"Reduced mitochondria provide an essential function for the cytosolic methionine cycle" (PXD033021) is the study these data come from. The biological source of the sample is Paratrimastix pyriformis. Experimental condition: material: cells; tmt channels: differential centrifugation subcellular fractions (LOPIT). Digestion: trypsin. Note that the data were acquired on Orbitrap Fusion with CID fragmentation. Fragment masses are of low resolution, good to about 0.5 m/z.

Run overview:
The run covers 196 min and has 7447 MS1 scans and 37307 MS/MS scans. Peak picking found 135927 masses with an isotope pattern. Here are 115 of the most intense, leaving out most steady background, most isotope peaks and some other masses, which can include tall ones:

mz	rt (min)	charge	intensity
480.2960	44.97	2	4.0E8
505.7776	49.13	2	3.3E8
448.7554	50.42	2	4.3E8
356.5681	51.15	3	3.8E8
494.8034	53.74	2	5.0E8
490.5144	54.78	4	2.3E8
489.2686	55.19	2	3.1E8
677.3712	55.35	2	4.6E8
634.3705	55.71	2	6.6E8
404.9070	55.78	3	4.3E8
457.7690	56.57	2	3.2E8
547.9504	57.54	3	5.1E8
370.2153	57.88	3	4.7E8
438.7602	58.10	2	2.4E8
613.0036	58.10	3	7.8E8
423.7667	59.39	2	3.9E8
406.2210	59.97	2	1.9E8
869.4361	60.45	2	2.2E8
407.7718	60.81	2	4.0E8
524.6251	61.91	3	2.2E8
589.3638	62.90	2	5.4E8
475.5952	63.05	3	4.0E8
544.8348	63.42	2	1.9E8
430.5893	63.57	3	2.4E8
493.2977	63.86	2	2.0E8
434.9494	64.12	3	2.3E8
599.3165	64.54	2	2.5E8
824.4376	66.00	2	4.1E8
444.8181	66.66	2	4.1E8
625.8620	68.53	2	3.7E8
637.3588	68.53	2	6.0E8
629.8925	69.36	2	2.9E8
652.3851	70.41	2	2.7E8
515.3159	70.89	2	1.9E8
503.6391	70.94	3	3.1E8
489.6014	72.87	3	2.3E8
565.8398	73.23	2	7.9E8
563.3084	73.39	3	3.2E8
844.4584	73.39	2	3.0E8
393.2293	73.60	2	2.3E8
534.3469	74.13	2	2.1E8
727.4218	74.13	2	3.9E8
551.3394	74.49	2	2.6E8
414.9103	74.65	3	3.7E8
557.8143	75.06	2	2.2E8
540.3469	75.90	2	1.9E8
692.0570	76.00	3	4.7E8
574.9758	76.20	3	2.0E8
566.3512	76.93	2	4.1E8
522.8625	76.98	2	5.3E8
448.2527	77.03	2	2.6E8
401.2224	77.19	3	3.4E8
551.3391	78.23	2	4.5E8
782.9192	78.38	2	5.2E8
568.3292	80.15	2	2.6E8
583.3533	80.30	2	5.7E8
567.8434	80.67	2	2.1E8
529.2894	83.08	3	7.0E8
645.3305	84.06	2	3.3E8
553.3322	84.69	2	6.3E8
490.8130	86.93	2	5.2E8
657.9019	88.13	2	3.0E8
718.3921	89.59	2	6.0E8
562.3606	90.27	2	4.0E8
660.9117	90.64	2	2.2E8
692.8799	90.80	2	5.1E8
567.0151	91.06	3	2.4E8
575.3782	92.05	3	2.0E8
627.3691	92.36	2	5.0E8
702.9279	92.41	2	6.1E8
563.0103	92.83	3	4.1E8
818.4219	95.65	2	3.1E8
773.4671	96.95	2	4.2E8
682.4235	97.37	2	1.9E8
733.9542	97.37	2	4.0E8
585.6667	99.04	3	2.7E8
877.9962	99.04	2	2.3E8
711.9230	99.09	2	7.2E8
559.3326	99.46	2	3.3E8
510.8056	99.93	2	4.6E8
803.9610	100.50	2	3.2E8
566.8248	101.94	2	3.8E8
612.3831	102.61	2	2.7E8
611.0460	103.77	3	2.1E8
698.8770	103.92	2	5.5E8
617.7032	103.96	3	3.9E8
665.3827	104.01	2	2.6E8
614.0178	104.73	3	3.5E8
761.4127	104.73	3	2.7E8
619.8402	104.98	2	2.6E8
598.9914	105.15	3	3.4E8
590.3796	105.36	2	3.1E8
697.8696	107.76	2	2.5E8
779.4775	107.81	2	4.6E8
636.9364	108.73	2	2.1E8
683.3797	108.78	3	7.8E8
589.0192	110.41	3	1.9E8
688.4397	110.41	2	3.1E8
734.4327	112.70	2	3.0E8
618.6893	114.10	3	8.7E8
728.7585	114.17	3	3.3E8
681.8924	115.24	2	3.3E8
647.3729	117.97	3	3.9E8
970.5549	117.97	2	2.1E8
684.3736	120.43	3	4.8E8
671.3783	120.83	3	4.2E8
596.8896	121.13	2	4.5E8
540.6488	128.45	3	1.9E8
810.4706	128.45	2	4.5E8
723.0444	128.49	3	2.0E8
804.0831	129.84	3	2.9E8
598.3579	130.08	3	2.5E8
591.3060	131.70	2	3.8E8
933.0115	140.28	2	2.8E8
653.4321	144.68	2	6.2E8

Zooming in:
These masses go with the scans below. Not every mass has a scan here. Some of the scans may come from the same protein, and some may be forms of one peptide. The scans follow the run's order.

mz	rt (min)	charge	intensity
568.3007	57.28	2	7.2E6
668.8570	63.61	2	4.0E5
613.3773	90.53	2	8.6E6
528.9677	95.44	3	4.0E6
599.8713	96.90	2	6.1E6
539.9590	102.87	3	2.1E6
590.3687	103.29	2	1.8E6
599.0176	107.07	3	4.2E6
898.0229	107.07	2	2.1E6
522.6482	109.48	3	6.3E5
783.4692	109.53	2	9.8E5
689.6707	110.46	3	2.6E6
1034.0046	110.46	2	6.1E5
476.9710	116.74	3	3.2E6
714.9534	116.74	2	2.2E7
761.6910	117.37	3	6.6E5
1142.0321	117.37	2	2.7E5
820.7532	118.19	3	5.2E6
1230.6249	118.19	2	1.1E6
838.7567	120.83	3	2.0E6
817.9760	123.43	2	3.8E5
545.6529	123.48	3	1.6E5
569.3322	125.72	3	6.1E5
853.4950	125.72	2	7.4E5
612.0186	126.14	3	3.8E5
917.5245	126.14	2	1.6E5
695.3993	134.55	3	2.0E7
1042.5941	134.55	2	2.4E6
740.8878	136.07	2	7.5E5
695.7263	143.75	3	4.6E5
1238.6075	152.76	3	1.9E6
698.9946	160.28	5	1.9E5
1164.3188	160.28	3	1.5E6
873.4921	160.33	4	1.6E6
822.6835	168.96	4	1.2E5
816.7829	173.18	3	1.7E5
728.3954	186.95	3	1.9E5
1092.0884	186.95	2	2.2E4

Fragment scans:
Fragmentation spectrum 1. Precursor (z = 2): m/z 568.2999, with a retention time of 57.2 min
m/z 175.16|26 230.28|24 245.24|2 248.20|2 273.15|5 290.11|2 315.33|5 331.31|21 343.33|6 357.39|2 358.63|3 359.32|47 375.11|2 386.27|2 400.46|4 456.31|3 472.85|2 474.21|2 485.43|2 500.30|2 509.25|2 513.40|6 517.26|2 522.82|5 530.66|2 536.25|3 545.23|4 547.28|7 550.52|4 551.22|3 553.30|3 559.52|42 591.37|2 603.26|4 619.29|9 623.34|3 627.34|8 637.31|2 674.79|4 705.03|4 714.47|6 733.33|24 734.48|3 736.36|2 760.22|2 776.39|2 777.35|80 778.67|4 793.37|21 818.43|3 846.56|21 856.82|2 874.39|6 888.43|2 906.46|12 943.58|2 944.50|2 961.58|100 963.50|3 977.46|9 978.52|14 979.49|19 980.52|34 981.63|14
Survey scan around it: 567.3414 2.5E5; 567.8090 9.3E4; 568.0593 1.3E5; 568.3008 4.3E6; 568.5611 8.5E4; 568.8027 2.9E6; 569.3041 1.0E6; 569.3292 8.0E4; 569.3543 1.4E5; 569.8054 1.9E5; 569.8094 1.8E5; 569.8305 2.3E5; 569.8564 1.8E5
Interpreted peaks: 175.16 [y1] | 273.15 [y2-NH3] | 331.31 [a1] | 359.32 [b1] | 386.27 [y3-NH3] | 456.31 [b2] | 500.30 [y4-NH3] | 559.52 [p-H2O++] | 619.29 [b3] | 733.33 [b4] | 734.48 [b4 13C] | 777.35 [y6] | 846.56 [b5] | 944.50 [b6-NH3] | 961.58 [b6]
Top candidate: [TMT6plex]-EPYNIDR, 85%

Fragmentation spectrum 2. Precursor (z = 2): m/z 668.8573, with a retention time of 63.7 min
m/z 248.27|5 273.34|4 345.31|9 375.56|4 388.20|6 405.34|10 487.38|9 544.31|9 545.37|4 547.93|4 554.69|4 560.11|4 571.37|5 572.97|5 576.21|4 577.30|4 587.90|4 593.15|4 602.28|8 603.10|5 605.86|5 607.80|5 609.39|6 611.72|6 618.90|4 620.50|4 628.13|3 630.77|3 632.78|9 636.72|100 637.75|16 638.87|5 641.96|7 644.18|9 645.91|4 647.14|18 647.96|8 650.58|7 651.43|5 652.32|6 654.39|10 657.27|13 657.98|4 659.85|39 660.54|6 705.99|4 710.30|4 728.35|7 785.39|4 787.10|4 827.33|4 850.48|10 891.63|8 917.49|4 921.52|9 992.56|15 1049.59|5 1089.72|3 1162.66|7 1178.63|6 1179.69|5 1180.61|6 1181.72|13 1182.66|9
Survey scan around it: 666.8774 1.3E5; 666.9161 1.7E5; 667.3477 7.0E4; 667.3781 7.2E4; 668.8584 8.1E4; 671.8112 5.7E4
Interpreted peaks: 345.31 [y3 or b1] | 487.38 [b3] | 544.31 [b4] | 545.37 [b4 13C] | 609.39 [y5] | 659.85 [p-H2O++] | 728.35 [b6] | 850.48 [y8] | 891.63 [b7] | 921.52 [y9] | 992.56 [y10 or b8] | 1049.59 [b9] | 1162.66 [b10]
Top candidate: [TMT6plex]-DAAGPSYTGLR, 99%

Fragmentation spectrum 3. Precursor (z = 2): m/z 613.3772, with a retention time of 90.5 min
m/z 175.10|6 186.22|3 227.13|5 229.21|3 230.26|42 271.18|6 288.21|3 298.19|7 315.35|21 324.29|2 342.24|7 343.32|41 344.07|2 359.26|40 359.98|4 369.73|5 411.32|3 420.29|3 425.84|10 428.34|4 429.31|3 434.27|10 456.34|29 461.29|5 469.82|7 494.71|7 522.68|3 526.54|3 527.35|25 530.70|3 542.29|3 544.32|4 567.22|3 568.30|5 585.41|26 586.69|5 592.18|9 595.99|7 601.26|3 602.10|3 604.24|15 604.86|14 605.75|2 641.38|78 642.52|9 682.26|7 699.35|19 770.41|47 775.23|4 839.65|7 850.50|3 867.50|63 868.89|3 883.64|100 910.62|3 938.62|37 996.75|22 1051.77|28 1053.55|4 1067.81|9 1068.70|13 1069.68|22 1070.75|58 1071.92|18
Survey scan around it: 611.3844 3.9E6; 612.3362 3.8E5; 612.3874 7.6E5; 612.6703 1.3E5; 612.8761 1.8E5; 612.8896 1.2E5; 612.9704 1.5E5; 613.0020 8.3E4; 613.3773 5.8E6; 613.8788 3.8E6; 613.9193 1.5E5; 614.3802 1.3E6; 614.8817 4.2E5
Interpreted peaks: 175.10 [y1] | 271.18 [y2-NH3] | 288.21 [y2] | 315.35 [a1] | 342.24 [y3-NH3] | 343.32 [b1] | 359.26 [y3] | 428.34 [a2] | 456.34 [b2] | 527.35 [b3] | 568.30 [y5-NH3] | 585.41 [y5] | 604.24 [p-H2O++] | 641.38 [b4] | 642.52 [b4 13C] | 699.35 [y6] | 770.41 [y7] | 850.50 [b6-NH3] | 867.50 [b6] | 883.64 [y8] | 910.62 [a7] | 938.62 [b7] | 1051.77 [b8]
Top candidate: [TMT6plex]-ILANPEALR, 99%

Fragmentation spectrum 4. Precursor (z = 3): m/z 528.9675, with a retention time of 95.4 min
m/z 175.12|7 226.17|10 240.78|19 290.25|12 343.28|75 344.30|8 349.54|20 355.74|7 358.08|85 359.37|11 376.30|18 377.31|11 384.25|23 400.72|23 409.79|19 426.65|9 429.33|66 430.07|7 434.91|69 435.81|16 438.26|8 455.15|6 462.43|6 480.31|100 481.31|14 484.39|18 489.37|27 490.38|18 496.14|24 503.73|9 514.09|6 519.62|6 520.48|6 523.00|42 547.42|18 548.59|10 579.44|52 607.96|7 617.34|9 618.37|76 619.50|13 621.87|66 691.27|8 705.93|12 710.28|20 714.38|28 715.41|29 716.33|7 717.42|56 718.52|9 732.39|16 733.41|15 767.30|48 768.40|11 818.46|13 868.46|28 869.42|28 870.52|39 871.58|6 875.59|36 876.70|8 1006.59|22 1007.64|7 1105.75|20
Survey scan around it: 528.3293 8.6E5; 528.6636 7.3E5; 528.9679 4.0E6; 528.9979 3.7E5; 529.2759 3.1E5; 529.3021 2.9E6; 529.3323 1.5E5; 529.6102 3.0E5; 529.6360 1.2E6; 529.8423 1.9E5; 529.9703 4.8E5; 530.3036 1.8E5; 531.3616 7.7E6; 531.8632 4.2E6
Interpreted peaks: 175.12 [y1] | 240.78 [y4++] | 290.25 [y5++ or y8+++] | 343.28 [y3] | 355.74 [y6++] | 359.37 [b5++] | 384.25 [y7++] | 409.79 [b6++] | 429.33 [b7-H2O++] | 434.91 [y8++] | 438.26 [b7++] | 462.43 [y4-H2O] | 480.31 [y4] | 481.31 [y4 13C] | 484.39 [y9++] | 503.73 [b8++] | 523.00 [p-H2O+++] | 547.42 [b3] | 579.44 [y5] | 618.37 [b4] | 619.50 [b4 13C] | 621.87 [b10++] | 705.93 [b12++] | 710.28 [y6] | 717.42 [b5] | 718.52 [b5 13C] | 767.30 [y7] | 768.40 [y7 13C] | 818.46 [b6] | 868.46 [y8] | 875.59 [b7] | 876.70 [b7 13C] | 1006.59 [b8] | 1007.64 [b8 13C] | 1105.75 [b9]
Top candidate: [TMT6plex]-FGLAVTGMVHPAR, 99%

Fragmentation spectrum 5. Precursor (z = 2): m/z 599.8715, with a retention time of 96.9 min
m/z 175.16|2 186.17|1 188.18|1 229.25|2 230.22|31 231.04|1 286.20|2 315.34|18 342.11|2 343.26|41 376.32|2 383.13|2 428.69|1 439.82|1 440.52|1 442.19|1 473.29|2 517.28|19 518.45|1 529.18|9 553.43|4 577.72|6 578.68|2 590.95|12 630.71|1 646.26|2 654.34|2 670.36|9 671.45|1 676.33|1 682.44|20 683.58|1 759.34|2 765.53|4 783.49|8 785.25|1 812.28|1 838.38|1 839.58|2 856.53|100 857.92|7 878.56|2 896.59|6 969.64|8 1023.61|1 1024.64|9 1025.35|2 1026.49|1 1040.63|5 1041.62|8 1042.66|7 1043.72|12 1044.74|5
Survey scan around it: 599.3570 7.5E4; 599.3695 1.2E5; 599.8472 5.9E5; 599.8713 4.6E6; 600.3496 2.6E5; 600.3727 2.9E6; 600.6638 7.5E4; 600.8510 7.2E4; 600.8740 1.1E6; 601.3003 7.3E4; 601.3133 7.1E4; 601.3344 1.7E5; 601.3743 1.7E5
Interpreted peaks: 175.16 [y1] | 315.34 [a1] | 343.26 [b1] | 517.28 [y4] | 518.45 [y4 13C] | 553.43 [b3] | 590.95 [p-H2O++] | 682.44 [b4] | 683.58 [b4 13C] | 765.53 [b5-H2O] | 783.49 [b5] | 856.53 [y7] | 896.59 [b6] | 1024.64 [b7]
Top candidate: [TMT6plex]-LPLETLQR, 99%

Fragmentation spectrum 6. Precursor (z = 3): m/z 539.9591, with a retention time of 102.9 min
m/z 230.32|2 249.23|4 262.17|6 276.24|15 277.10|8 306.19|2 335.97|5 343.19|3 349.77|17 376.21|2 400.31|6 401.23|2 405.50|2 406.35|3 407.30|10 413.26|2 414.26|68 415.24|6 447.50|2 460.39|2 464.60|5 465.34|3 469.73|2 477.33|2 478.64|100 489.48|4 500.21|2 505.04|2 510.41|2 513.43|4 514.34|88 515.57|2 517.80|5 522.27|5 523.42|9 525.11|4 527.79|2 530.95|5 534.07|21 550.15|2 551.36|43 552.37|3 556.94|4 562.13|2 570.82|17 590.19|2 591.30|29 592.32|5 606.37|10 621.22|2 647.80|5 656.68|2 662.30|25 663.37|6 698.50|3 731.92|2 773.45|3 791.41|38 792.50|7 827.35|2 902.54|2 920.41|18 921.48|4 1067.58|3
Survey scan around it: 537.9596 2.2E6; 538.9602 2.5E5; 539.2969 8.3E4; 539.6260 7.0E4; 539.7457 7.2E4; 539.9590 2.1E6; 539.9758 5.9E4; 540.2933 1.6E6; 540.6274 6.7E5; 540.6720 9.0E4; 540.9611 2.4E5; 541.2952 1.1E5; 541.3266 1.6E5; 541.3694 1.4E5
Interpreted peaks: 276.24 [b3++] | 306.19 [y2] | 343.19 [b1] | 349.77 [b4++] | 407.30 [y3] | 414.26 [b2] | 415.24 [b2 13C] | 478.64 [b6++] | 514.34 [b7++] | 523.42 [a3] | 551.36 [b3] | 552.37 [b3 13C] | 570.82 [b8++] | 591.30 [y5] | 592.32 [y5 13C] | 606.37 [b9++] | 662.30 [y6] | 663.37 [y6 13C] | 698.50 [b4] | 791.41 [y7] | 792.50 [y7 13C] | 920.41 [y8] | 921.48 [y8 13C] | 1067.58 [y9]
Top candidate: [TMT6plex]-IAHFEEALATMR, 99%

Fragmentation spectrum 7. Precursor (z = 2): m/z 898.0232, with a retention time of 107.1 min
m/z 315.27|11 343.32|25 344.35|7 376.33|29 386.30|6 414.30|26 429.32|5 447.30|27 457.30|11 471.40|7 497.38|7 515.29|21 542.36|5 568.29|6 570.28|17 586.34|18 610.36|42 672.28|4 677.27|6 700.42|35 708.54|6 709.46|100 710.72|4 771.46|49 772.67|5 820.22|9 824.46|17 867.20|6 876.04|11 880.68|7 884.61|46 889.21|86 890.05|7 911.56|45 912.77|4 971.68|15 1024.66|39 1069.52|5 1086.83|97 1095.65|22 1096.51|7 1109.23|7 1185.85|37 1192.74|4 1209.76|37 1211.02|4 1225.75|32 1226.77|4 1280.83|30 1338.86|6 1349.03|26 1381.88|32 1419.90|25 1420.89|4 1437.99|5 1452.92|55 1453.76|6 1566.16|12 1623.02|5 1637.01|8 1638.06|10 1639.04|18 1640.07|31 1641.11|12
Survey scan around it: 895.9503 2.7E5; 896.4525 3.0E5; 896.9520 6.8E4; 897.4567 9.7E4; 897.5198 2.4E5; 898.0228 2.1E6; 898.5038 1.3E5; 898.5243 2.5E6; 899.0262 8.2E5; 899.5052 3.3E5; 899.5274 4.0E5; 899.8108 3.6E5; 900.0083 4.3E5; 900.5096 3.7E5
Interpreted peaks: 315.27 [a1] | 343.32 [b1] | 376.33 [y1] | 386.30 [a2] | 414.30 [b2] | 429.32 [y2-H2O] | 447.30 [y2] | 497.38 [b3-H2O] | 515.29 [b3] | 568.29 [b4-H2O] | 586.34 [b4] | 610.36 [y3] | 672.28 [a5] | 700.42 [b5] | 709.46 [y4] | 771.46 [b6] | 824.46 [y5] | 884.61 [b7] | 889.21 [p-H2O++] | 911.56 [y6] | 971.68 [b8] | 1024.66 [y7] | 1069.52 [b9-NH3] | 1086.83 [b9] | 1095.65 [y8] | 1096.51 [y8 13C] | 1185.85 [b10] | 1192.74 [y9-NH3] | 1209.76 [y9] | 1280.83 [y10] | 1349.03 [b11] | 1381.88 [y11] | 1419.90 [b12] | 1420.89 [b12 13C] | 1452.92 [y12] | 1453.76 [y12 13C]
Top candidate: [TMT6plex]-IATANALSDVYAK[TMT6plex], 99%

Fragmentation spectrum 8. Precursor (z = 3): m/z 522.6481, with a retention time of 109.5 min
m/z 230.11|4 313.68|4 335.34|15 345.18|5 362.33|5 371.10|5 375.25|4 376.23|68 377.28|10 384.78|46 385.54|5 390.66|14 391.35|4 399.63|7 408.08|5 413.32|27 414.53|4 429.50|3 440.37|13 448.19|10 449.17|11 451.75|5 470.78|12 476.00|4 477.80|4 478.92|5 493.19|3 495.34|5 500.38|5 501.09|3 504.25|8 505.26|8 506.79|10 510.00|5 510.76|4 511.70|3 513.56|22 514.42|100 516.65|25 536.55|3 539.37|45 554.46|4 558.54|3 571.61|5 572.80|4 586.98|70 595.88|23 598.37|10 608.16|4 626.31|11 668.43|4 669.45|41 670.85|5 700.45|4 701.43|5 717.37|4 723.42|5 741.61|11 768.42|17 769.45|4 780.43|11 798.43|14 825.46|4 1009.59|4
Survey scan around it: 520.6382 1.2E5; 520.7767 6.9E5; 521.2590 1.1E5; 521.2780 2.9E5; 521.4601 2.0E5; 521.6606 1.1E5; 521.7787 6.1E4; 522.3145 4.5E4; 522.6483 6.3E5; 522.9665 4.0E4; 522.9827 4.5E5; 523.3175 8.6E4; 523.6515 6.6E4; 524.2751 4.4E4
Interpreted peaks: 313.68 [y3++] | 335.34 [b5++] | 376.23 [y1] | 377.28 [y1 13C] | 384.78 [b6++] | 390.66 [y5-H2O++] | 399.63 [y5++] | 413.32 [b7++] | 440.37 [y6-H2O++] | 449.17 [y6++] | 470.78 [b8++] | 514.42 [b9++] | 516.65 [p-H2O+++] | 539.37 [y2] | 586.98 [b10-H2O++] | 595.88 [b10++] | 598.37 [b4] | 626.31 [y3] | 669.45 [b5] | 723.42 [y4-H2O] | 768.42 [b6] | 769.45 [b6 13C] | 780.43 [y5-H2O] | 798.43 [y5] | 825.46 [b7] | 1009.59 [b9-H2O]
Top candidate: [TMT6plex]-ALLAAVGDSYK[TMT6plex], 99%

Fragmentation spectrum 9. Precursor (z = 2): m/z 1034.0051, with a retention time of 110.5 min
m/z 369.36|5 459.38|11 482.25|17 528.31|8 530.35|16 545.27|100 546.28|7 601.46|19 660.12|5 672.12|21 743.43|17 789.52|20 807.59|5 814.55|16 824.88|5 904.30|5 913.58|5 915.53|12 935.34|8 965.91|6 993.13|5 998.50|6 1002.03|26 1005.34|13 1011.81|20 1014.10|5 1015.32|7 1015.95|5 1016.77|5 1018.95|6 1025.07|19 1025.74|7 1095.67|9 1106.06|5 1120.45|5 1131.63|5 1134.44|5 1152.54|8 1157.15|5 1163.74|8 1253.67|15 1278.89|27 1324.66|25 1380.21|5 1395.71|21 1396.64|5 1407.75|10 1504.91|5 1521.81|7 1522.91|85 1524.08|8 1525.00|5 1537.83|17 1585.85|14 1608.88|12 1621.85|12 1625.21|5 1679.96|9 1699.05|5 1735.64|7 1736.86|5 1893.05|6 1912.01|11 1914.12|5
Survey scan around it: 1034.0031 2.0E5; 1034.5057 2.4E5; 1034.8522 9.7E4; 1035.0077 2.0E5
Interpreted peaks: 459.38 [b3] | 528.31 [y4-NH3] | 530.35 [b4] | 545.27 [y4] | 546.28 [y4 13C] | 601.46 [b5] | 743.43 [b7] | 789.52 [y6] | 814.55 [b8] | 904.30 [y7] | 915.53 [b9] | 1005.34 [y8] | 1025.07 [p-H2O++] | 1134.44 [y9-H2O] | 1152.54 [y9] | 1163.74 [b11] | 1253.67 [y10] | 1278.89 [b12] | 1324.66 [y11] | 1395.71 [y12] | 1396.64 [y12 13C] | 1407.75 [b13] | 1504.91 [b14-H2O] | 1522.91 [b14] | 1524.08 [b14 13C] | 1537.83 [y14] | 1608.88 [y15] | 1679.96 [y16] | 1893.05 [b17]
Top candidate: [TMT6plex]-SAAAAAAATFTDEDPLC[Carbamidomethyl]R, 99%

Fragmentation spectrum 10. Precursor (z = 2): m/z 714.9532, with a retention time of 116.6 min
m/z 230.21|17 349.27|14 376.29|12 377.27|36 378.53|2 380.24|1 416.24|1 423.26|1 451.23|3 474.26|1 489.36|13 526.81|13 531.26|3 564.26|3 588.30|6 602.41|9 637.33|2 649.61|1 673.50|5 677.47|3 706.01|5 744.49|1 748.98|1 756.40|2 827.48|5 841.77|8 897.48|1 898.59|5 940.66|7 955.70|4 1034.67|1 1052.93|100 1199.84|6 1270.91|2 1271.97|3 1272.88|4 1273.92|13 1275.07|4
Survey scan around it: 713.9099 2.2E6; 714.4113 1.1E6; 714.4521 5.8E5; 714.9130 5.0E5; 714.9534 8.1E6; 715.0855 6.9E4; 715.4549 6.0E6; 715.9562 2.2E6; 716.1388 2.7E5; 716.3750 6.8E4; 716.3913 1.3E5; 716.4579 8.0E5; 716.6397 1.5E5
Interpreted peaks: 349.27 [a1] | 376.29 [y1] | 377.27 [b1] | 474.26 [b2] | 489.36 [y2] | 526.81 [y9++] | 531.26 [b3] | 588.30 [b4] | 602.41 [y3] | 673.50 [y4] | 706.01 [p-H2O++] | 756.40 [b6] | 827.48 [b7] | 841.77 [y6] | 898.59 [y7] | 940.66 [b8] | 955.70 [y8] | 1052.93 [y9]
Top candidate: [TMT6plex]-FPGGPAALLK[TMT6plex], 99%

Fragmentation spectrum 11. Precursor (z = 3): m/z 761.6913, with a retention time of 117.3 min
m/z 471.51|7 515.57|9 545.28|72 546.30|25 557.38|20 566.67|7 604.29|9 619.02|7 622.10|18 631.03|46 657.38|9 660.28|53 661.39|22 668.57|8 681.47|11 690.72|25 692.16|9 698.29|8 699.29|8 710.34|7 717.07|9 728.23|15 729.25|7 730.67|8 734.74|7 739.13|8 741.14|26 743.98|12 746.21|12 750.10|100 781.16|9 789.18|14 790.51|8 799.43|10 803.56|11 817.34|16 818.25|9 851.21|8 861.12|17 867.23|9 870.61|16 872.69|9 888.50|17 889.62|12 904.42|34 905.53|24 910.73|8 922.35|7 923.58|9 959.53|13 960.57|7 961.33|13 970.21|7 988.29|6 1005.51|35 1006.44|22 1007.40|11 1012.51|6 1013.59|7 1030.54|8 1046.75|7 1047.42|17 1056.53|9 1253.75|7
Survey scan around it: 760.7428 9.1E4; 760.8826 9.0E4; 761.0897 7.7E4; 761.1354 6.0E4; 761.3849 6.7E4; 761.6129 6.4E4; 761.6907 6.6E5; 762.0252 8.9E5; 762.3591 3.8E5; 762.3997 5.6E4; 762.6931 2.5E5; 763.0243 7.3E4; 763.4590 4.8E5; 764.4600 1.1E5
Compared with scan 9, the neutral mass is about 216.06 Da heavier. Shared peaks include scan 9's y4 and y7. Moved by the same mass: scan 9's b5 to 817.34 (b10 here), b7 to 959.53 (b12 here), b8 to 1030.54 (b13 here).
Interpreted peaks: 545.28 [y4] | 546.30 [y4 13C] | 557.38 [b14-H2O++] | 604.29 [b7] | 631.03 [b15-H2O++] | 657.38 [b8-H2O] | 660.28 [y5] | 661.39 [y5 13C] | 681.47 [b16-H2O++] | 698.29 [y12++] | 799.43 [b10-H2O] | 803.56 [b18-H2O++] | 817.34 [b10] | 818.25 [b10 13C] | 861.12 [b19-H2O++] | 888.50 [b11] | 889.62 [b11 13C] | 904.42 [y7] | 905.53 [y7 13C] | 959.53 [b12] | 960.57 [b12 13C] | 970.21 [y19++] | 1005.51 [y8 or y20++] | 1012.51 [b13-H2O] | 1030.54 [b13]
Top candidate: TATATSAAAAAAATFTDEDPLC[Carbamidomethyl]R, 99%

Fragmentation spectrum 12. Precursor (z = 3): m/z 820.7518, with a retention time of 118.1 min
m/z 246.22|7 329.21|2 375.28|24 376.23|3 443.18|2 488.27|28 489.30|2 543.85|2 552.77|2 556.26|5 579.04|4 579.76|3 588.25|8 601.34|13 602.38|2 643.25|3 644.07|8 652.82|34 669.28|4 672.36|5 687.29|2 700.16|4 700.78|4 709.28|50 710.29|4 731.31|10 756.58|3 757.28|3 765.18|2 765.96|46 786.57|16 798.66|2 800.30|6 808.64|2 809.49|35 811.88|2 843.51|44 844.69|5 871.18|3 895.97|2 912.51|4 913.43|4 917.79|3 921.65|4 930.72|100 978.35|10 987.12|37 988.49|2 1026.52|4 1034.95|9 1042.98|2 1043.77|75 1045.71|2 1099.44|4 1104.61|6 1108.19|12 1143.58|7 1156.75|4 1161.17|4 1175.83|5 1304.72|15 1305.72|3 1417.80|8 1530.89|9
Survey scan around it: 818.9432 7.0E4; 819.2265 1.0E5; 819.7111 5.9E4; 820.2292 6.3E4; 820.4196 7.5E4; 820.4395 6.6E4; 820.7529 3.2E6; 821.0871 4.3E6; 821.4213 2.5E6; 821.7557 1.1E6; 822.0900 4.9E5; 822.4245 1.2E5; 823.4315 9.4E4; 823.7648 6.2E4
Interpreted peaks: 246.22 [y2] | 329.21 [b1] | 375.28 [y3] | 376.23 [y3 13C] | 488.27 [y4] | 489.30 [y4 13C] | 579.04 [y11++] | 588.25 [b10++] | 601.34 [y5] | 652.82 [b11++] | 672.36 [y6] | 709.28 [b12++] | 731.31 [b5] | 765.18 [y15++] | 765.96 [b13++] | 786.57 [y7] | 809.49 [b14++] | 843.51 [y8] | 844.69 [y8 13C] | 912.51 [y9-H2O] | 930.72 [b17++ or y9] | 978.35 [b18-H2O++] | 987.12 [b18++] | 1034.95 [b19-H2O++] | 1043.77 [y10 or b19++] | 1104.61 [b9] | 1108.19 [b20++] | 1143.58 [b21++] | 1156.75 [y11] | 1304.72 [b11] | 1305.72 [b11 13C] | 1417.80 [b12] | 1530.89 [b13]
Top candidate: [TMT6plex]-VDGTESNGDAELLSGNALIEAR, 99%

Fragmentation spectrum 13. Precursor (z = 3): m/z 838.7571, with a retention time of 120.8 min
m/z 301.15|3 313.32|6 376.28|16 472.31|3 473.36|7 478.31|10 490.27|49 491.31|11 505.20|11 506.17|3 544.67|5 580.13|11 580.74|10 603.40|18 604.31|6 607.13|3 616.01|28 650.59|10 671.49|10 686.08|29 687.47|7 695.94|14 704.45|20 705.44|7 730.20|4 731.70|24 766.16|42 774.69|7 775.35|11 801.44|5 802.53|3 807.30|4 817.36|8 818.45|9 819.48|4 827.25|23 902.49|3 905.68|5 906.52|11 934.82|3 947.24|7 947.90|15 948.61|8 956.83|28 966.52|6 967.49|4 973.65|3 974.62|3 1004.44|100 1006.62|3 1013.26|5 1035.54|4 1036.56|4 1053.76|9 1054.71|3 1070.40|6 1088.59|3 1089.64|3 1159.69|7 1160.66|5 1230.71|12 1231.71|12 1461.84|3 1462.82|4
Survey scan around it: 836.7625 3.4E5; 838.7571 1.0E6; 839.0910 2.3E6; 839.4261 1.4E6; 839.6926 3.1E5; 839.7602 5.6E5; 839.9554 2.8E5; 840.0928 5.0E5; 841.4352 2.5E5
Interpreted peaks: 376.28 [y1] | 472.31 [y2-H2O] | 473.36 [y2-NH3] | 490.27 [y2] | 491.31 [y2 13C] | 505.20 [b3] | 506.17 [b3 13C] | 580.13 [b10++] | 603.40 [y3] | 604.31 [y3 13C] | 616.01 [b11++] | 695.94 [b12++] | 704.45 [y4] | 705.44 [y4 13C] | 731.70 [b13++] | 766.16 [b14-H2O++] | 775.35 [b14++] | 801.44 [b6] | 802.53 [b6 13C] | 818.45 [y5-NH3] | 819.48 [y5-NH3 13C] | 902.49 [b7] | 956.83 [y16++ or b17++] | 966.52 [y6] | 967.49 [y6 13C] | 973.65 [b8] | 1004.44 [b18-H2O++] | 1035.54 [y7-H2O] | 1053.76 [y7] | 1054.71 [y7 13C] | 1088.59 [b9] | 1159.69 [b10] | 1160.66 [b10 13C] | 1230.71 [b11] | 1231.71 [b11 13C] | 1461.84 [b13]
Top candidate: [TMT6plex]-GFAPQATADAAC[Carbamidomethyl]ASMMTLNK[TMT6plex], 99%

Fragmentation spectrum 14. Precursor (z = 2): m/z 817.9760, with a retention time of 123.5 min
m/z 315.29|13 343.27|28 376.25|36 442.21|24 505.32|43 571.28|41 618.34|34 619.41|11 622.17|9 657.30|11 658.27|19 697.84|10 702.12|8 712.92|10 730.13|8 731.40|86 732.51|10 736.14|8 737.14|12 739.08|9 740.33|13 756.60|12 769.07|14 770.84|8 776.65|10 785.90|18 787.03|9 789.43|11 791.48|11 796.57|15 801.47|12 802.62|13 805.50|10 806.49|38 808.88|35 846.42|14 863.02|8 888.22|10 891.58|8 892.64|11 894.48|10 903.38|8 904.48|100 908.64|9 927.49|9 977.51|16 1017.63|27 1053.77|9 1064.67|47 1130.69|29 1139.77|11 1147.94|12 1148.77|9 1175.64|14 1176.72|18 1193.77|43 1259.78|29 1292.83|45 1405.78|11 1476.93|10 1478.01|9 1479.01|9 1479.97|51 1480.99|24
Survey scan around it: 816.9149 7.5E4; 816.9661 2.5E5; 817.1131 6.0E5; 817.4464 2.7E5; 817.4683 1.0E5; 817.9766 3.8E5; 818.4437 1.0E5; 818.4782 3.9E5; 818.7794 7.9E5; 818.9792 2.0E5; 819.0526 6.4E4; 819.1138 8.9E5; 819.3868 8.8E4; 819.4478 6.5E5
Interpreted peaks: 315.29 [a1] | 343.27 [b1] | 376.25 [y1] | 442.21 [b2] | 505.32 [y2] | 571.28 [b3] | 618.34 [y3] | 619.41 [y3 13C] | 658.27 [b4] | 731.40 [y4] | 732.51 [y4 13C] | 789.43 [b5] | 808.88 [p-H2O++] | 846.42 [y5] | 904.48 [b6] | 977.51 [y6] | 1017.63 [b7] | 1064.67 [y7] | 1130.69 [b8] | 1175.64 [y8-H2O] | 1193.77 [y8] | 1259.78 [b9] | 1292.83 [y9]
Top candidate: [TMT6plex]-LVESMDLIEK[TMT6plex], 99%

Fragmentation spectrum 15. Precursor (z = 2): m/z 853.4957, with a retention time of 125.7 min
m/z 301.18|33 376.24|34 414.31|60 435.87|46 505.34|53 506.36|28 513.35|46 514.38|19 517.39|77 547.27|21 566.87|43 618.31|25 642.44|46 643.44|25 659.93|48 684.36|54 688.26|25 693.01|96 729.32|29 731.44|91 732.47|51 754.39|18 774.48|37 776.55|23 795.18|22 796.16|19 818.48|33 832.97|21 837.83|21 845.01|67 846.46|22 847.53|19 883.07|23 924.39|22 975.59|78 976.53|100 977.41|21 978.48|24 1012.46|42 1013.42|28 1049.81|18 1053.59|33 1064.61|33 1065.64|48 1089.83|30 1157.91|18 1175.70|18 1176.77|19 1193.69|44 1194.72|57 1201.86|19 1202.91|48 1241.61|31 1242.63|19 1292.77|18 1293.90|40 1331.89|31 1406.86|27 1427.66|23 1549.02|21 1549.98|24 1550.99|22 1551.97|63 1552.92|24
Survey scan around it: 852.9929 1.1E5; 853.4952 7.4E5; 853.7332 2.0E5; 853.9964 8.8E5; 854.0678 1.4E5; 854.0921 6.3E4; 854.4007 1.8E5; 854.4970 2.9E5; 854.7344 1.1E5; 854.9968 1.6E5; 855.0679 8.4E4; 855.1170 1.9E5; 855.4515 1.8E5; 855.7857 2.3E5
Relative to scan 14, this peptide measures about 71.04 Da heavier. Shared peaks include scan 14's y1, y2, y3, y4, y5, y7, y8 and y9. Moved by the same mass: that scan's b1 to 414.31 (b2 here), b2 to 513.35 (b3 here), b3 to 642.44 (b4 here), b4 to 729.32 (b5 here), b6 to 975.59 (b7 here).
Interpreted peaks: 301.18 [b1] | 376.24 [y1] | 414.31 [b2] | 505.34 [y2] | 513.35 [b3] | 514.38 [b3 13C] | 618.31 [y3] | 642.44 [b4] | 643.44 [b4 13C] | 729.32 [b5] | 731.44 [y4] | 732.47 [y4 13C] | 846.46 [y5] | 975.59 [b7] | 1064.61 [y7] | 1175.70 [y8-H2O] | 1193.69 [y8] | 1292.77 [y9]
Top candidate: [TMT6plex]-ALVESMDLIEK[TMT6plex], 99%

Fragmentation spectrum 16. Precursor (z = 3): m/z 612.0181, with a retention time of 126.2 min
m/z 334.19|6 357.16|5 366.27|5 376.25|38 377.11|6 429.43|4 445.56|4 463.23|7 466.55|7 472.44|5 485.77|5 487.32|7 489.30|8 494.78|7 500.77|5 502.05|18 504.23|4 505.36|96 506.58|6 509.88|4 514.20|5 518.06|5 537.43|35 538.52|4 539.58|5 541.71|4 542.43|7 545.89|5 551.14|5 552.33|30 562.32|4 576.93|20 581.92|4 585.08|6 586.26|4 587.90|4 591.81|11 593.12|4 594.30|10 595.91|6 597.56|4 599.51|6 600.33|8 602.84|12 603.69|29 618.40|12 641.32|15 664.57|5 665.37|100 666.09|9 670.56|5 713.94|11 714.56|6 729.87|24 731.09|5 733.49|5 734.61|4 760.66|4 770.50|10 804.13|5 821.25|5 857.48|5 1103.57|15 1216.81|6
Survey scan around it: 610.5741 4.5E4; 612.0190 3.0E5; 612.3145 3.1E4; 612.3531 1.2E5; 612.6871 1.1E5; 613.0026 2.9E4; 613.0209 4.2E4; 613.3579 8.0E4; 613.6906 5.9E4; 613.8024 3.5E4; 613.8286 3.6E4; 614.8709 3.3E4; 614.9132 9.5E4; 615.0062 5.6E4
Against scan 15, the neutral mass is about 128.06 Da heavier. Shared peaks include that scan's y1, y2 and y3. Moved by the same mass: that scan's b2 to 542.43 (b3 here), b3 to 641.32 (b4 here), b4 to 770.50 (b5 here), b5 to 857.48 (b6 here), b7 to 1103.57 (b8 here).
Interpreted peaks: 366.27 [y4++] | 376.25 [y1] | 377.11 [y1 13C] | 487.32 [y2-H2O] | 489.30 [y6++] | 494.78 [b7++] | 505.36 [y2] | 542.43 [b3] | 552.33 [b8++] | 597.56 [y8++] | 618.40 [y3] | 641.32 [b4] | 665.37 [b10++] | 729.87 [b11++ or y11-H2O++] | 770.50 [b5] | 857.48 [b6] | 1103.57 [b8]
Top candidate: [TMT6plex]-QALVESMDLIEK[TMT6plex], 99%

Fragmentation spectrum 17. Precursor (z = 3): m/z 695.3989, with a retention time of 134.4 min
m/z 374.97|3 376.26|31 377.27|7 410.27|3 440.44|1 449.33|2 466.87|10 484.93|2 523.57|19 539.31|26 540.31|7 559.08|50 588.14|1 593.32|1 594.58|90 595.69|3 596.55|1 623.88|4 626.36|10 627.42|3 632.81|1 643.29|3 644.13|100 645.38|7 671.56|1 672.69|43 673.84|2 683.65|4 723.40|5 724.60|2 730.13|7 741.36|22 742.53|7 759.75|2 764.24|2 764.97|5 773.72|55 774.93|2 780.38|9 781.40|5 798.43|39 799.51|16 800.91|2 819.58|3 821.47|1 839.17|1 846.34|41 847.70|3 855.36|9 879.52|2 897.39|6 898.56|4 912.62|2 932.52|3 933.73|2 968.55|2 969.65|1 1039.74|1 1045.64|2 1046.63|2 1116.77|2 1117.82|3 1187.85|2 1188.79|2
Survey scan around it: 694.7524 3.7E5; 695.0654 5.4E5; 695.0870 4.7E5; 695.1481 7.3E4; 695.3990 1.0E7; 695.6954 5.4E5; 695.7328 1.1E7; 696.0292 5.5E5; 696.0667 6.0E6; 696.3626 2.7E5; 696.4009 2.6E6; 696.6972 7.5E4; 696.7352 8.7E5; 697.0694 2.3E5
Against scan 8, the neutral mass is about 518.25 Da heavier. The peaks in common include that scan's y1, y2, y3 and y5. Shifted by that mass, divided by the ion's charge: scan 8's b4 to 1116.77 (b8 here), b5++ to 594.58 (b9++ here), b6++ to 644.13 (b10++ here), b7++ to 672.69 (b11++ here), b8++ to 730.13 (b12++ here).
Interpreted peaks: 376.26 [y1] | 377.27 [y1 13C] | 466.87 [b6++] | 523.57 [b7++] | 539.31 [y2] | 540.31 [y2 13C] | 559.08 [b8++] | 594.58 [b9++] | 626.36 [y3] | 627.42 [y3 13C] | 644.13 [b10++] | 672.69 [b11++] | 723.40 [y4-H2O] | 724.60 [y4-H2O 13C] | 730.13 [b12++] | 741.36 [y4] | 742.53 [y4 13C] | 773.72 [b13++] | 780.38 [y5-H2O] | 798.43 [y5] | 799.51 [y5 13C] | 819.58 [b5] | 846.34 [y14++] | 855.36 [b14++] | 897.39 [y6] | 932.52 [b6] | 968.55 [y7] | 969.65 [y7 13C] | 1045.64 [b7] | 1116.77 [b8]
Top candidate: [TMT6plex]-YVQQALLAAVGDSYK[TMT6plex], 99%

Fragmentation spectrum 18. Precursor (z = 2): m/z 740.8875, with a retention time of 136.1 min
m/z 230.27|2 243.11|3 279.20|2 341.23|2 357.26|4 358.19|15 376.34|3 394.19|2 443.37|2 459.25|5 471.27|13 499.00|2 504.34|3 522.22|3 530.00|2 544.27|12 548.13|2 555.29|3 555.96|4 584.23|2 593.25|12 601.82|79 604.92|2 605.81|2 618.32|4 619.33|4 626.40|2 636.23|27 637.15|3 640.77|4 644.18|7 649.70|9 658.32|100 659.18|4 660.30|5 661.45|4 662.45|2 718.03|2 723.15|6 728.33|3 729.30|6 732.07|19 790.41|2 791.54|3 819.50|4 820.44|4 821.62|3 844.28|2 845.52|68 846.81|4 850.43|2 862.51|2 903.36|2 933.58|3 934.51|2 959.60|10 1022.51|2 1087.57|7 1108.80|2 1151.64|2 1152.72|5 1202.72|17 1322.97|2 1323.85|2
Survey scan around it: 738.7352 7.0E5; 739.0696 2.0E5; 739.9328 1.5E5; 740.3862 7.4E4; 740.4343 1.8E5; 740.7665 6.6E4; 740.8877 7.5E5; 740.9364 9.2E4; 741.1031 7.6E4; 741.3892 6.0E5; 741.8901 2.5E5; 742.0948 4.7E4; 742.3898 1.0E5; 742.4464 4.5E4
Interpreted peaks: 279.20 [y2] | 376.34 [y3-H2O] | 394.19 [y3] | 459.25 [b2] | 504.34 [y4-H2O] | 522.22 [y4] | 618.32 [y5-H2O] | 636.23 [y5] | 637.15 [y5 13C] | 732.07 [p-H2O++] | 845.52 [b5] | 959.60 [b6] | 1022.51 [y8] | 1087.57 [b7] | 1202.72 [b8]
Top candidate: [TMT6plex]-TQC[Carbamidomethyl]LINQDLF, 99%

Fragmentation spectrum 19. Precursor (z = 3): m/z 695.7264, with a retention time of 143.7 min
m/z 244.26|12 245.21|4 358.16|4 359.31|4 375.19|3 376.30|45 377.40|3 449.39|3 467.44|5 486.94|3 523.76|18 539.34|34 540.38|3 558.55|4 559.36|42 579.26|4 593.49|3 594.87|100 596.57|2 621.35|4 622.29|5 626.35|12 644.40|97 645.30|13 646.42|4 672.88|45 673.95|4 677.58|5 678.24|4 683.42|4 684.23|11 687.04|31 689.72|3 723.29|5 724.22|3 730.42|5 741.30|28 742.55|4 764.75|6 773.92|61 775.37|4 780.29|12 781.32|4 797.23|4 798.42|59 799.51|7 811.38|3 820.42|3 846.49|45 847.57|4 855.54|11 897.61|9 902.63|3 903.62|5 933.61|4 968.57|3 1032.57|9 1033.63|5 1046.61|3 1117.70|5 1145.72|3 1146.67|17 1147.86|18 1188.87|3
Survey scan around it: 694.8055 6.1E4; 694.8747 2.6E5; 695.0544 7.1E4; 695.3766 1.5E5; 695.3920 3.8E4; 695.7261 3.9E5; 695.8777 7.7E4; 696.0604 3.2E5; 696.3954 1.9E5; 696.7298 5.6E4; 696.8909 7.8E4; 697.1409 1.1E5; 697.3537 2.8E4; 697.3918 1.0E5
Against scan 17, the neutral mass is about 0.98 Da heavier. Recurring here: scan 17's b14++, y1, y2, y3, y4, y5, y6 and y7.
Interpreted peaks: 376.30 [y1] | 377.40 [y1 13C] | 449.39 [y6++] | 523.76 [b7++] | 539.34 [y2] | 540.38 [y2 13C] | 559.36 [b8++] | 594.87 [b9++] | 621.35 [b3] | 626.35 [y3] | 644.40 [b10++] | 672.88 [b11++] | 730.42 [b12++] | 741.30 [y4] | 773.92 [b13++] | 798.42 [y5] | 799.51 [y5 13C] | 820.42 [b5] | 846.49 [b14-H2O++] | 855.54 [b14++] | 897.61 [y6] | 933.61 [b6] | 968.57 [y7] | 1046.61 [b7] | 1117.70 [b8]
Top candidate: [TMT6plex]-YVQ[Deamidated]QALLAAVGDSYK[TMT6plex], 85%; alternatively [TMT6plex]-YVQQ[Deamidated]ALLAAVGDSYK[TMT6plex], 10%
Same sequence; the site is what is uncertain.

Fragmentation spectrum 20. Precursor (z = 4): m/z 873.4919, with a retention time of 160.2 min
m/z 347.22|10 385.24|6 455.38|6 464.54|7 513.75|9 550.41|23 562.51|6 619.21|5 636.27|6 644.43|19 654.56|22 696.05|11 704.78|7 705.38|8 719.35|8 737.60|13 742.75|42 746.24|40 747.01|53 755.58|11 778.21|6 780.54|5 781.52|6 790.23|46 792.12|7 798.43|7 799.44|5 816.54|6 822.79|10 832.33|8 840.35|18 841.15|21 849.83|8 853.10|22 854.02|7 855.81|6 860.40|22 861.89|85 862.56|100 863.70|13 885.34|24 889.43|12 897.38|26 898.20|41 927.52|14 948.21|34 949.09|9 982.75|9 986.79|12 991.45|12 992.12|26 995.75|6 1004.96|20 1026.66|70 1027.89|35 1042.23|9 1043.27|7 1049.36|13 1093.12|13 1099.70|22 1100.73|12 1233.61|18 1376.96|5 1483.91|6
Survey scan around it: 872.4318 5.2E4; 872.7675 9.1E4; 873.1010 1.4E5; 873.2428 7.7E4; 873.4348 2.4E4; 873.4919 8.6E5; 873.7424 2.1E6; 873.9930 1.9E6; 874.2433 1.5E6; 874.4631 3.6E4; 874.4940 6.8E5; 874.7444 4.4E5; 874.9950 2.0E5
Interpreted peaks: 347.22 [y3] | 550.41 [y10++] | 644.43 [b4] | 654.56 [b11++] | 719.35 [y6] | 742.75 [y14++] | 755.58 [b13++] | 778.21 [y15++] | 832.33 [y7] | 853.10 [y17-H2O++] | 861.89 [y17++] | 885.34 [b16++] | 889.43 [y8] | 897.38 [y18++] | 927.52 [b7] | 948.21 [y19++] | 982.75 [y20-H2O++] | 991.45 [y20++] | 995.75 [b19-H2O++] | 1004.96 [b19++] | 1026.66 [b8] | 1042.23 [y21++] | 1099.70 [y10] | 1100.73 [y10 13C] | 1233.61 [y25++] | 1483.91 [y14]
Top candidate: [TMT6plex]-LTTVPSVVPIATTSTAPAAPGETPLGIC[Carbamidomethyl]LVATR, 90%

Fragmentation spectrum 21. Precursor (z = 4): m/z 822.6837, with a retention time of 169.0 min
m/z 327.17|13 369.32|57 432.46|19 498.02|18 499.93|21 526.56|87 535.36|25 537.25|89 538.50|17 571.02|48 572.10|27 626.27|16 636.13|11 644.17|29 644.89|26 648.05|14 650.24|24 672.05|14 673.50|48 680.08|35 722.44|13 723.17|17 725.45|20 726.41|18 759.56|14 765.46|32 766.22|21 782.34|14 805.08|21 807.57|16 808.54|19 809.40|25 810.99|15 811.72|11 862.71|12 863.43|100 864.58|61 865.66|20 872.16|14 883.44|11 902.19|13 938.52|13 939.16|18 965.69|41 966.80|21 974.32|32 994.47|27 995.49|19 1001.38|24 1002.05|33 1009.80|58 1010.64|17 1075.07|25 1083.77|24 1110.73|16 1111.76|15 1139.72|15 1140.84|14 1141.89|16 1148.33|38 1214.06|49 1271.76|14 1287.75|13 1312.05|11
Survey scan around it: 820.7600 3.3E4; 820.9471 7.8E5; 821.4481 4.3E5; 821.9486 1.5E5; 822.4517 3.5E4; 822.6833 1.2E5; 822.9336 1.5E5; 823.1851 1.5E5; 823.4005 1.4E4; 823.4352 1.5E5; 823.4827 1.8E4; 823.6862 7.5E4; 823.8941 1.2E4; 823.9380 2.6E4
Interpreted peaks: 369.32 [y3] | 432.46 [y8++] | 498.02 [y9++] | 537.25 [y5] | 571.02 [b10++] | 680.08 [b12++] | 725.45 [b5] | 782.34 [b6] | 863.43 [y8] | 864.58 [y8 13C] | 938.52 [b16++] | 965.69 [y17++] | 974.32 [b17++] | 994.47 [y9] | 995.49 [y9 13C] | 1009.80 [b18++] | 1287.75 [b11] | 1312.05 [b23++]
Top candidate: [TMT6plex]-ILVGLGDTAAFAQQNFAAFEMPTQPAPPR, 90%

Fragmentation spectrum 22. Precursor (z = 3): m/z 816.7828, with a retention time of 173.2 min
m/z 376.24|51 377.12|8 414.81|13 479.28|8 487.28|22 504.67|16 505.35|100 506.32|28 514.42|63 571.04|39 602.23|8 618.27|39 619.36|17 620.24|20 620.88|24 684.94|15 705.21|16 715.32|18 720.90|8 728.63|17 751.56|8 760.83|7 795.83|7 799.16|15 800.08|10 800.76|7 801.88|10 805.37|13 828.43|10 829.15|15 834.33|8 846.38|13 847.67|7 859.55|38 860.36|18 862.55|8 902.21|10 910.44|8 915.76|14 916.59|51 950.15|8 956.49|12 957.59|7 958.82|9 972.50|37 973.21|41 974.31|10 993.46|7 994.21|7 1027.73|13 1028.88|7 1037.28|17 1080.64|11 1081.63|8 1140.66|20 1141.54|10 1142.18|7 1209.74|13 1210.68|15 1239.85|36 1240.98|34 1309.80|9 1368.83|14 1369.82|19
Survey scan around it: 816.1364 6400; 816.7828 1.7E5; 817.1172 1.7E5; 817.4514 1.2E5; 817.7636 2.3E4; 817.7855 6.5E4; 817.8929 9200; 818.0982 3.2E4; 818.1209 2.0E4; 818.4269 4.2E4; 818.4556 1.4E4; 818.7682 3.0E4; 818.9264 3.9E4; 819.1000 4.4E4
Compared with scan 16, the neutral mass is about 614.29 Da heavier. Shared peaks include that scan's y1, y2 and y3. Shifted by that mass, divided by the ion's charge: that scan's b8++ to 859.55 (b14++ here), b10++ to 972.50 (b16++ here).
Interpreted peaks: 376.24 [y1] | 377.12 [y1 13C] | 487.28 [y2-H2O] | 505.35 [y2] | 506.32 [y2 13C] | 514.42 [b8++] | 571.04 [b9++] | 602.23 [b4] | 618.27 [y3] | 619.36 [y3 13C] | 620.24 [b10++] | 684.94 [b11++] | 715.32 [b5] | 728.63 [b12++] | 801.88 [b13++ or y12-H2O++] | 828.43 [b6] | 846.38 [y5] | 859.55 [b14++] | 956.49 [b7] | 957.59 [b7 13C] | 972.50 [b16++] | 993.46 [y6] | 1037.28 [b17++] | 1080.64 [y7] | 1081.63 [y7 13C] | 1140.66 [b9] | 1141.54 [b9 13C] | 1209.74 [y8] | 1239.85 [b10] | 1240.98 [b10 13C] | 1368.83 [b11]
Top candidate: [TMT6plex]-DDAALLQALVESM[Oxidation]DLIEK[TMT6plex], 99%

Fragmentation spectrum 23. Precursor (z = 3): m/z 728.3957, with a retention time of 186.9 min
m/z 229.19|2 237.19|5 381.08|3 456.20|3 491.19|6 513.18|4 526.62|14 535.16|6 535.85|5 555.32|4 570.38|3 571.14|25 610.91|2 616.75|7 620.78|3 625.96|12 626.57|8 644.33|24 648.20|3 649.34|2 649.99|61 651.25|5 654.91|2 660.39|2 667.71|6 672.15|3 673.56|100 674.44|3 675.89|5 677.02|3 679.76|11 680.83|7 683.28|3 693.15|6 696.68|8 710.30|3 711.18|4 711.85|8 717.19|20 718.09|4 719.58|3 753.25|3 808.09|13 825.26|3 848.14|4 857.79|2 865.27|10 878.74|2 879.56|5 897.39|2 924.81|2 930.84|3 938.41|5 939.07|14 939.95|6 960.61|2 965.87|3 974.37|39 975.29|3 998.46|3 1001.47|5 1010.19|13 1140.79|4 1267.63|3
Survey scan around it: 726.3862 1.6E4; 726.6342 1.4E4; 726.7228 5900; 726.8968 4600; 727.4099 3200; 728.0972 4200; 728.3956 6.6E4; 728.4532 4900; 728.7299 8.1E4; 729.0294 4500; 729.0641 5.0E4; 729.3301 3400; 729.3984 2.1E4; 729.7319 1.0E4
Relative to scan 21, the neutral mass is about 1104.54 Da lighter. The peaks in common include that scan's b10++, b12++ and b17++.
Interpreted peaks: 237.19 [y2] | 456.20 [b2] | 526.62 [b9-H2O++] | 555.32 [b3] | 571.14 [b10++] | 644.33 [b11++] | 679.76 [b12++] | 808.09 [b14++] | 825.26 [y7] | 865.27 [b15++] | 974.37 [b17++] | 1140.79 [b10]
Top candidate: [TMT6plex]-ILVGLGDTAAFAQQNFAAF, 90%

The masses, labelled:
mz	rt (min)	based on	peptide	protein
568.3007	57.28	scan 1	[TMT6plex]-EPYNIDR	Selenide (A0ABQ8UND8)
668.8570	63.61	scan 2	[TMT6plex]-DAAGPSYTGLR	Ankyrin repeat protein (A0ABQ8U654)
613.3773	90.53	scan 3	[TMT6plex]-ILANPEALR	Ankyrin repeat protein (A0ABQ8U654)
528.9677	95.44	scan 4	[TMT6plex]-FGLAVTGMVHPAR	Selenide (A0ABQ8UND8)
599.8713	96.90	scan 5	[TMT6plex]-LPLETLQR	Selenide (A0ABQ8UND8)
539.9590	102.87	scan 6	[TMT6plex]-IAHFEEALATMR	Ankyrin repeat protein (A0ABQ8U654)
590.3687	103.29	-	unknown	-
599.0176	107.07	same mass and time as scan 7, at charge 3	[TMT6plex]-IATANALSDVYAK[TMT6plex]	Selenide (A0ABQ8UND8)
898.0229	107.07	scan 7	[TMT6plex]-IATANALSDVYAK[TMT6plex]	Selenide (A0ABQ8UND8)
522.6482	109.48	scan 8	[TMT6plex]-ALLAAVGDSYK[TMT6plex]	Ankyrin repeat protein (A0ABQ8U654)
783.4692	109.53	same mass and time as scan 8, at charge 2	[TMT6plex]-ALLAAVGDSYK[TMT6plex]	Ankyrin repeat protein (A0ABQ8U654)
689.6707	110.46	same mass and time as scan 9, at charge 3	[TMT6plex]-SAAAAAAATFTDEDPLC[Carbamidomethyl]R	Ankyrin repeat protein (A0ABQ8U654)
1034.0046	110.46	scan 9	[TMT6plex]-SAAAAAAATFTDEDPLC[Carbamidomethyl]R	Ankyrin repeat protein (A0ABQ8U654)
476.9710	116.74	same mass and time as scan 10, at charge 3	[TMT6plex]-FPGGPAALLK[TMT6plex]	Ankyrin repeat protein (A0ABQ8U654)
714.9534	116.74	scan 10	[TMT6plex]-FPGGPAALLK[TMT6plex]	Ankyrin repeat protein (A0ABQ8U654)
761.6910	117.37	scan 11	TATATSAAAAAAATFTDEDPLC[Carbamidomethyl]R	Ankyrin repeat protein (A0ABQ8U654)
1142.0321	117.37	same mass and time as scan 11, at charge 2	TATATSAAAAAAATFTDEDPLC[Carbamidomethyl]R	Ankyrin repeat protein (A0ABQ8U654)
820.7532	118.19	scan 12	[TMT6plex]-VDGTESNGDAELLSGNALIEAR	Ankyrin repeat protein (A0ABQ8U654)
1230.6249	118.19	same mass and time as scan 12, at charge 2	[TMT6plex]-VDGTESNGDAELLSGNALIEAR	Ankyrin repeat protein (A0ABQ8U654)
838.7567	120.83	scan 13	[TMT6plex]-GFAPQATADAAC[Carbamidomethyl]ASMMTLNK[TMT6plex]	Selenide (A0ABQ8UND8)
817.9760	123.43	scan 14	[TMT6plex]-LVESMDLIEK[TMT6plex]	Ankyrin repeat protein (A0ABQ8U654)
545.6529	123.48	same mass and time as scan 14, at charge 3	[TMT6plex]-LVESMDLIEK[TMT6plex]	Ankyrin repeat protein (A0ABQ8U654)
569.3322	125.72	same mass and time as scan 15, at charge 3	[TMT6plex]-ALVESMDLIEK[TMT6plex]	Ankyrin repeat protein (A0ABQ8U654)
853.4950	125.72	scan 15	[TMT6plex]-ALVESMDLIEK[TMT6plex]	Ankyrin repeat protein (A0ABQ8U654)
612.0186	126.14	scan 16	[TMT6plex]-QALVESMDLIEK[TMT6plex]	Ankyrin repeat protein (A0ABQ8U654)
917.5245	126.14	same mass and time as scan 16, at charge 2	[TMT6plex]-QALVESMDLIEK[TMT6plex]	Ankyrin repeat protein (A0ABQ8U654)
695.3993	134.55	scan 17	[TMT6plex]-YVQQALLAAVGDSYK[TMT6plex]	Ankyrin repeat protein (A0ABQ8U654)
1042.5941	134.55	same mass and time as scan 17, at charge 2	[TMT6plex]-YVQQALLAAVGDSYK[TMT6plex]	Ankyrin repeat protein (A0ABQ8U654)
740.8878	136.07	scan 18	[TMT6plex]-TQC[Carbamidomethyl]LINQDLF	Ankyrin repeat protein (A0ABQ8U654)
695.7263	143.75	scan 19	[TMT6plex]-YVQ[Deamidated]QALLAAVGDSYK[TMT6plex] (site uncertain)	Ankyrin repeat protein (A0ABQ8U654)
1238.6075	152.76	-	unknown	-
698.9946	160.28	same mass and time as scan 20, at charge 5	[TMT6plex]-LTTVPSVVPIATTSTAPAAPGETPLGIC[Carbamidomethyl]LVATR	Ankyrin repeat protein (A0ABQ8U654)
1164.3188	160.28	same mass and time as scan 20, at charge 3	[TMT6plex]-LTTVPSVVPIATTSTAPAAPGETPLGIC[Carbamidomethyl]LVATR	Ankyrin repeat protein (A0ABQ8U654)
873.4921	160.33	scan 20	[TMT6plex]-LTTVPSVVPIATTSTAPAAPGETPLGIC[Carbamidomethyl]LVATR	Ankyrin repeat protein (A0ABQ8U654)
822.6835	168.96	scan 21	[TMT6plex]-ILVGLGDTAAFAQQNFAAFEMPTQPAPPR	Selenide (A0ABQ8UND8)
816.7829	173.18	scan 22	[TMT6plex]-DDAALLQALVESM[Oxidation]DLIEK[TMT6plex]	Ankyrin repeat protein (A0ABQ8U654)
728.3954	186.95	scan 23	[TMT6plex]-ILVGLGDTAAFAQQNFAAF	Selenide (A0ABQ8UND8)
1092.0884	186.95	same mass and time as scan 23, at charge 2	[TMT6plex]-ILVGLGDTAAFAQQNFAAF	Selenide (A0ABQ8UND8)

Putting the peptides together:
- Scans 1, 4, 5, 7, 13, 21 and 23: 7 peptides of Selenide (PAPYR_6069, A0ABQ8UND8). These scans cover residues 119-131, 149-156, 185-197, 228-247 and 433-468 of its 580 residues.
- Scans 2, 3, 6, 8, 9, 10, 11, 12, 14, 15, 16, 17, 18, 19, 20 and 22: 15 peptides of Ankyrin repeat protein (PAPYR_10338, A0ABQ8U654). These scans cover residues 1029-1040, 1119-1140, 1254-1286, 1410-1427, 1443-1452, 1493-1503, 1567-1575, 1862-1871 and 1986-2023 of its 2194 residues.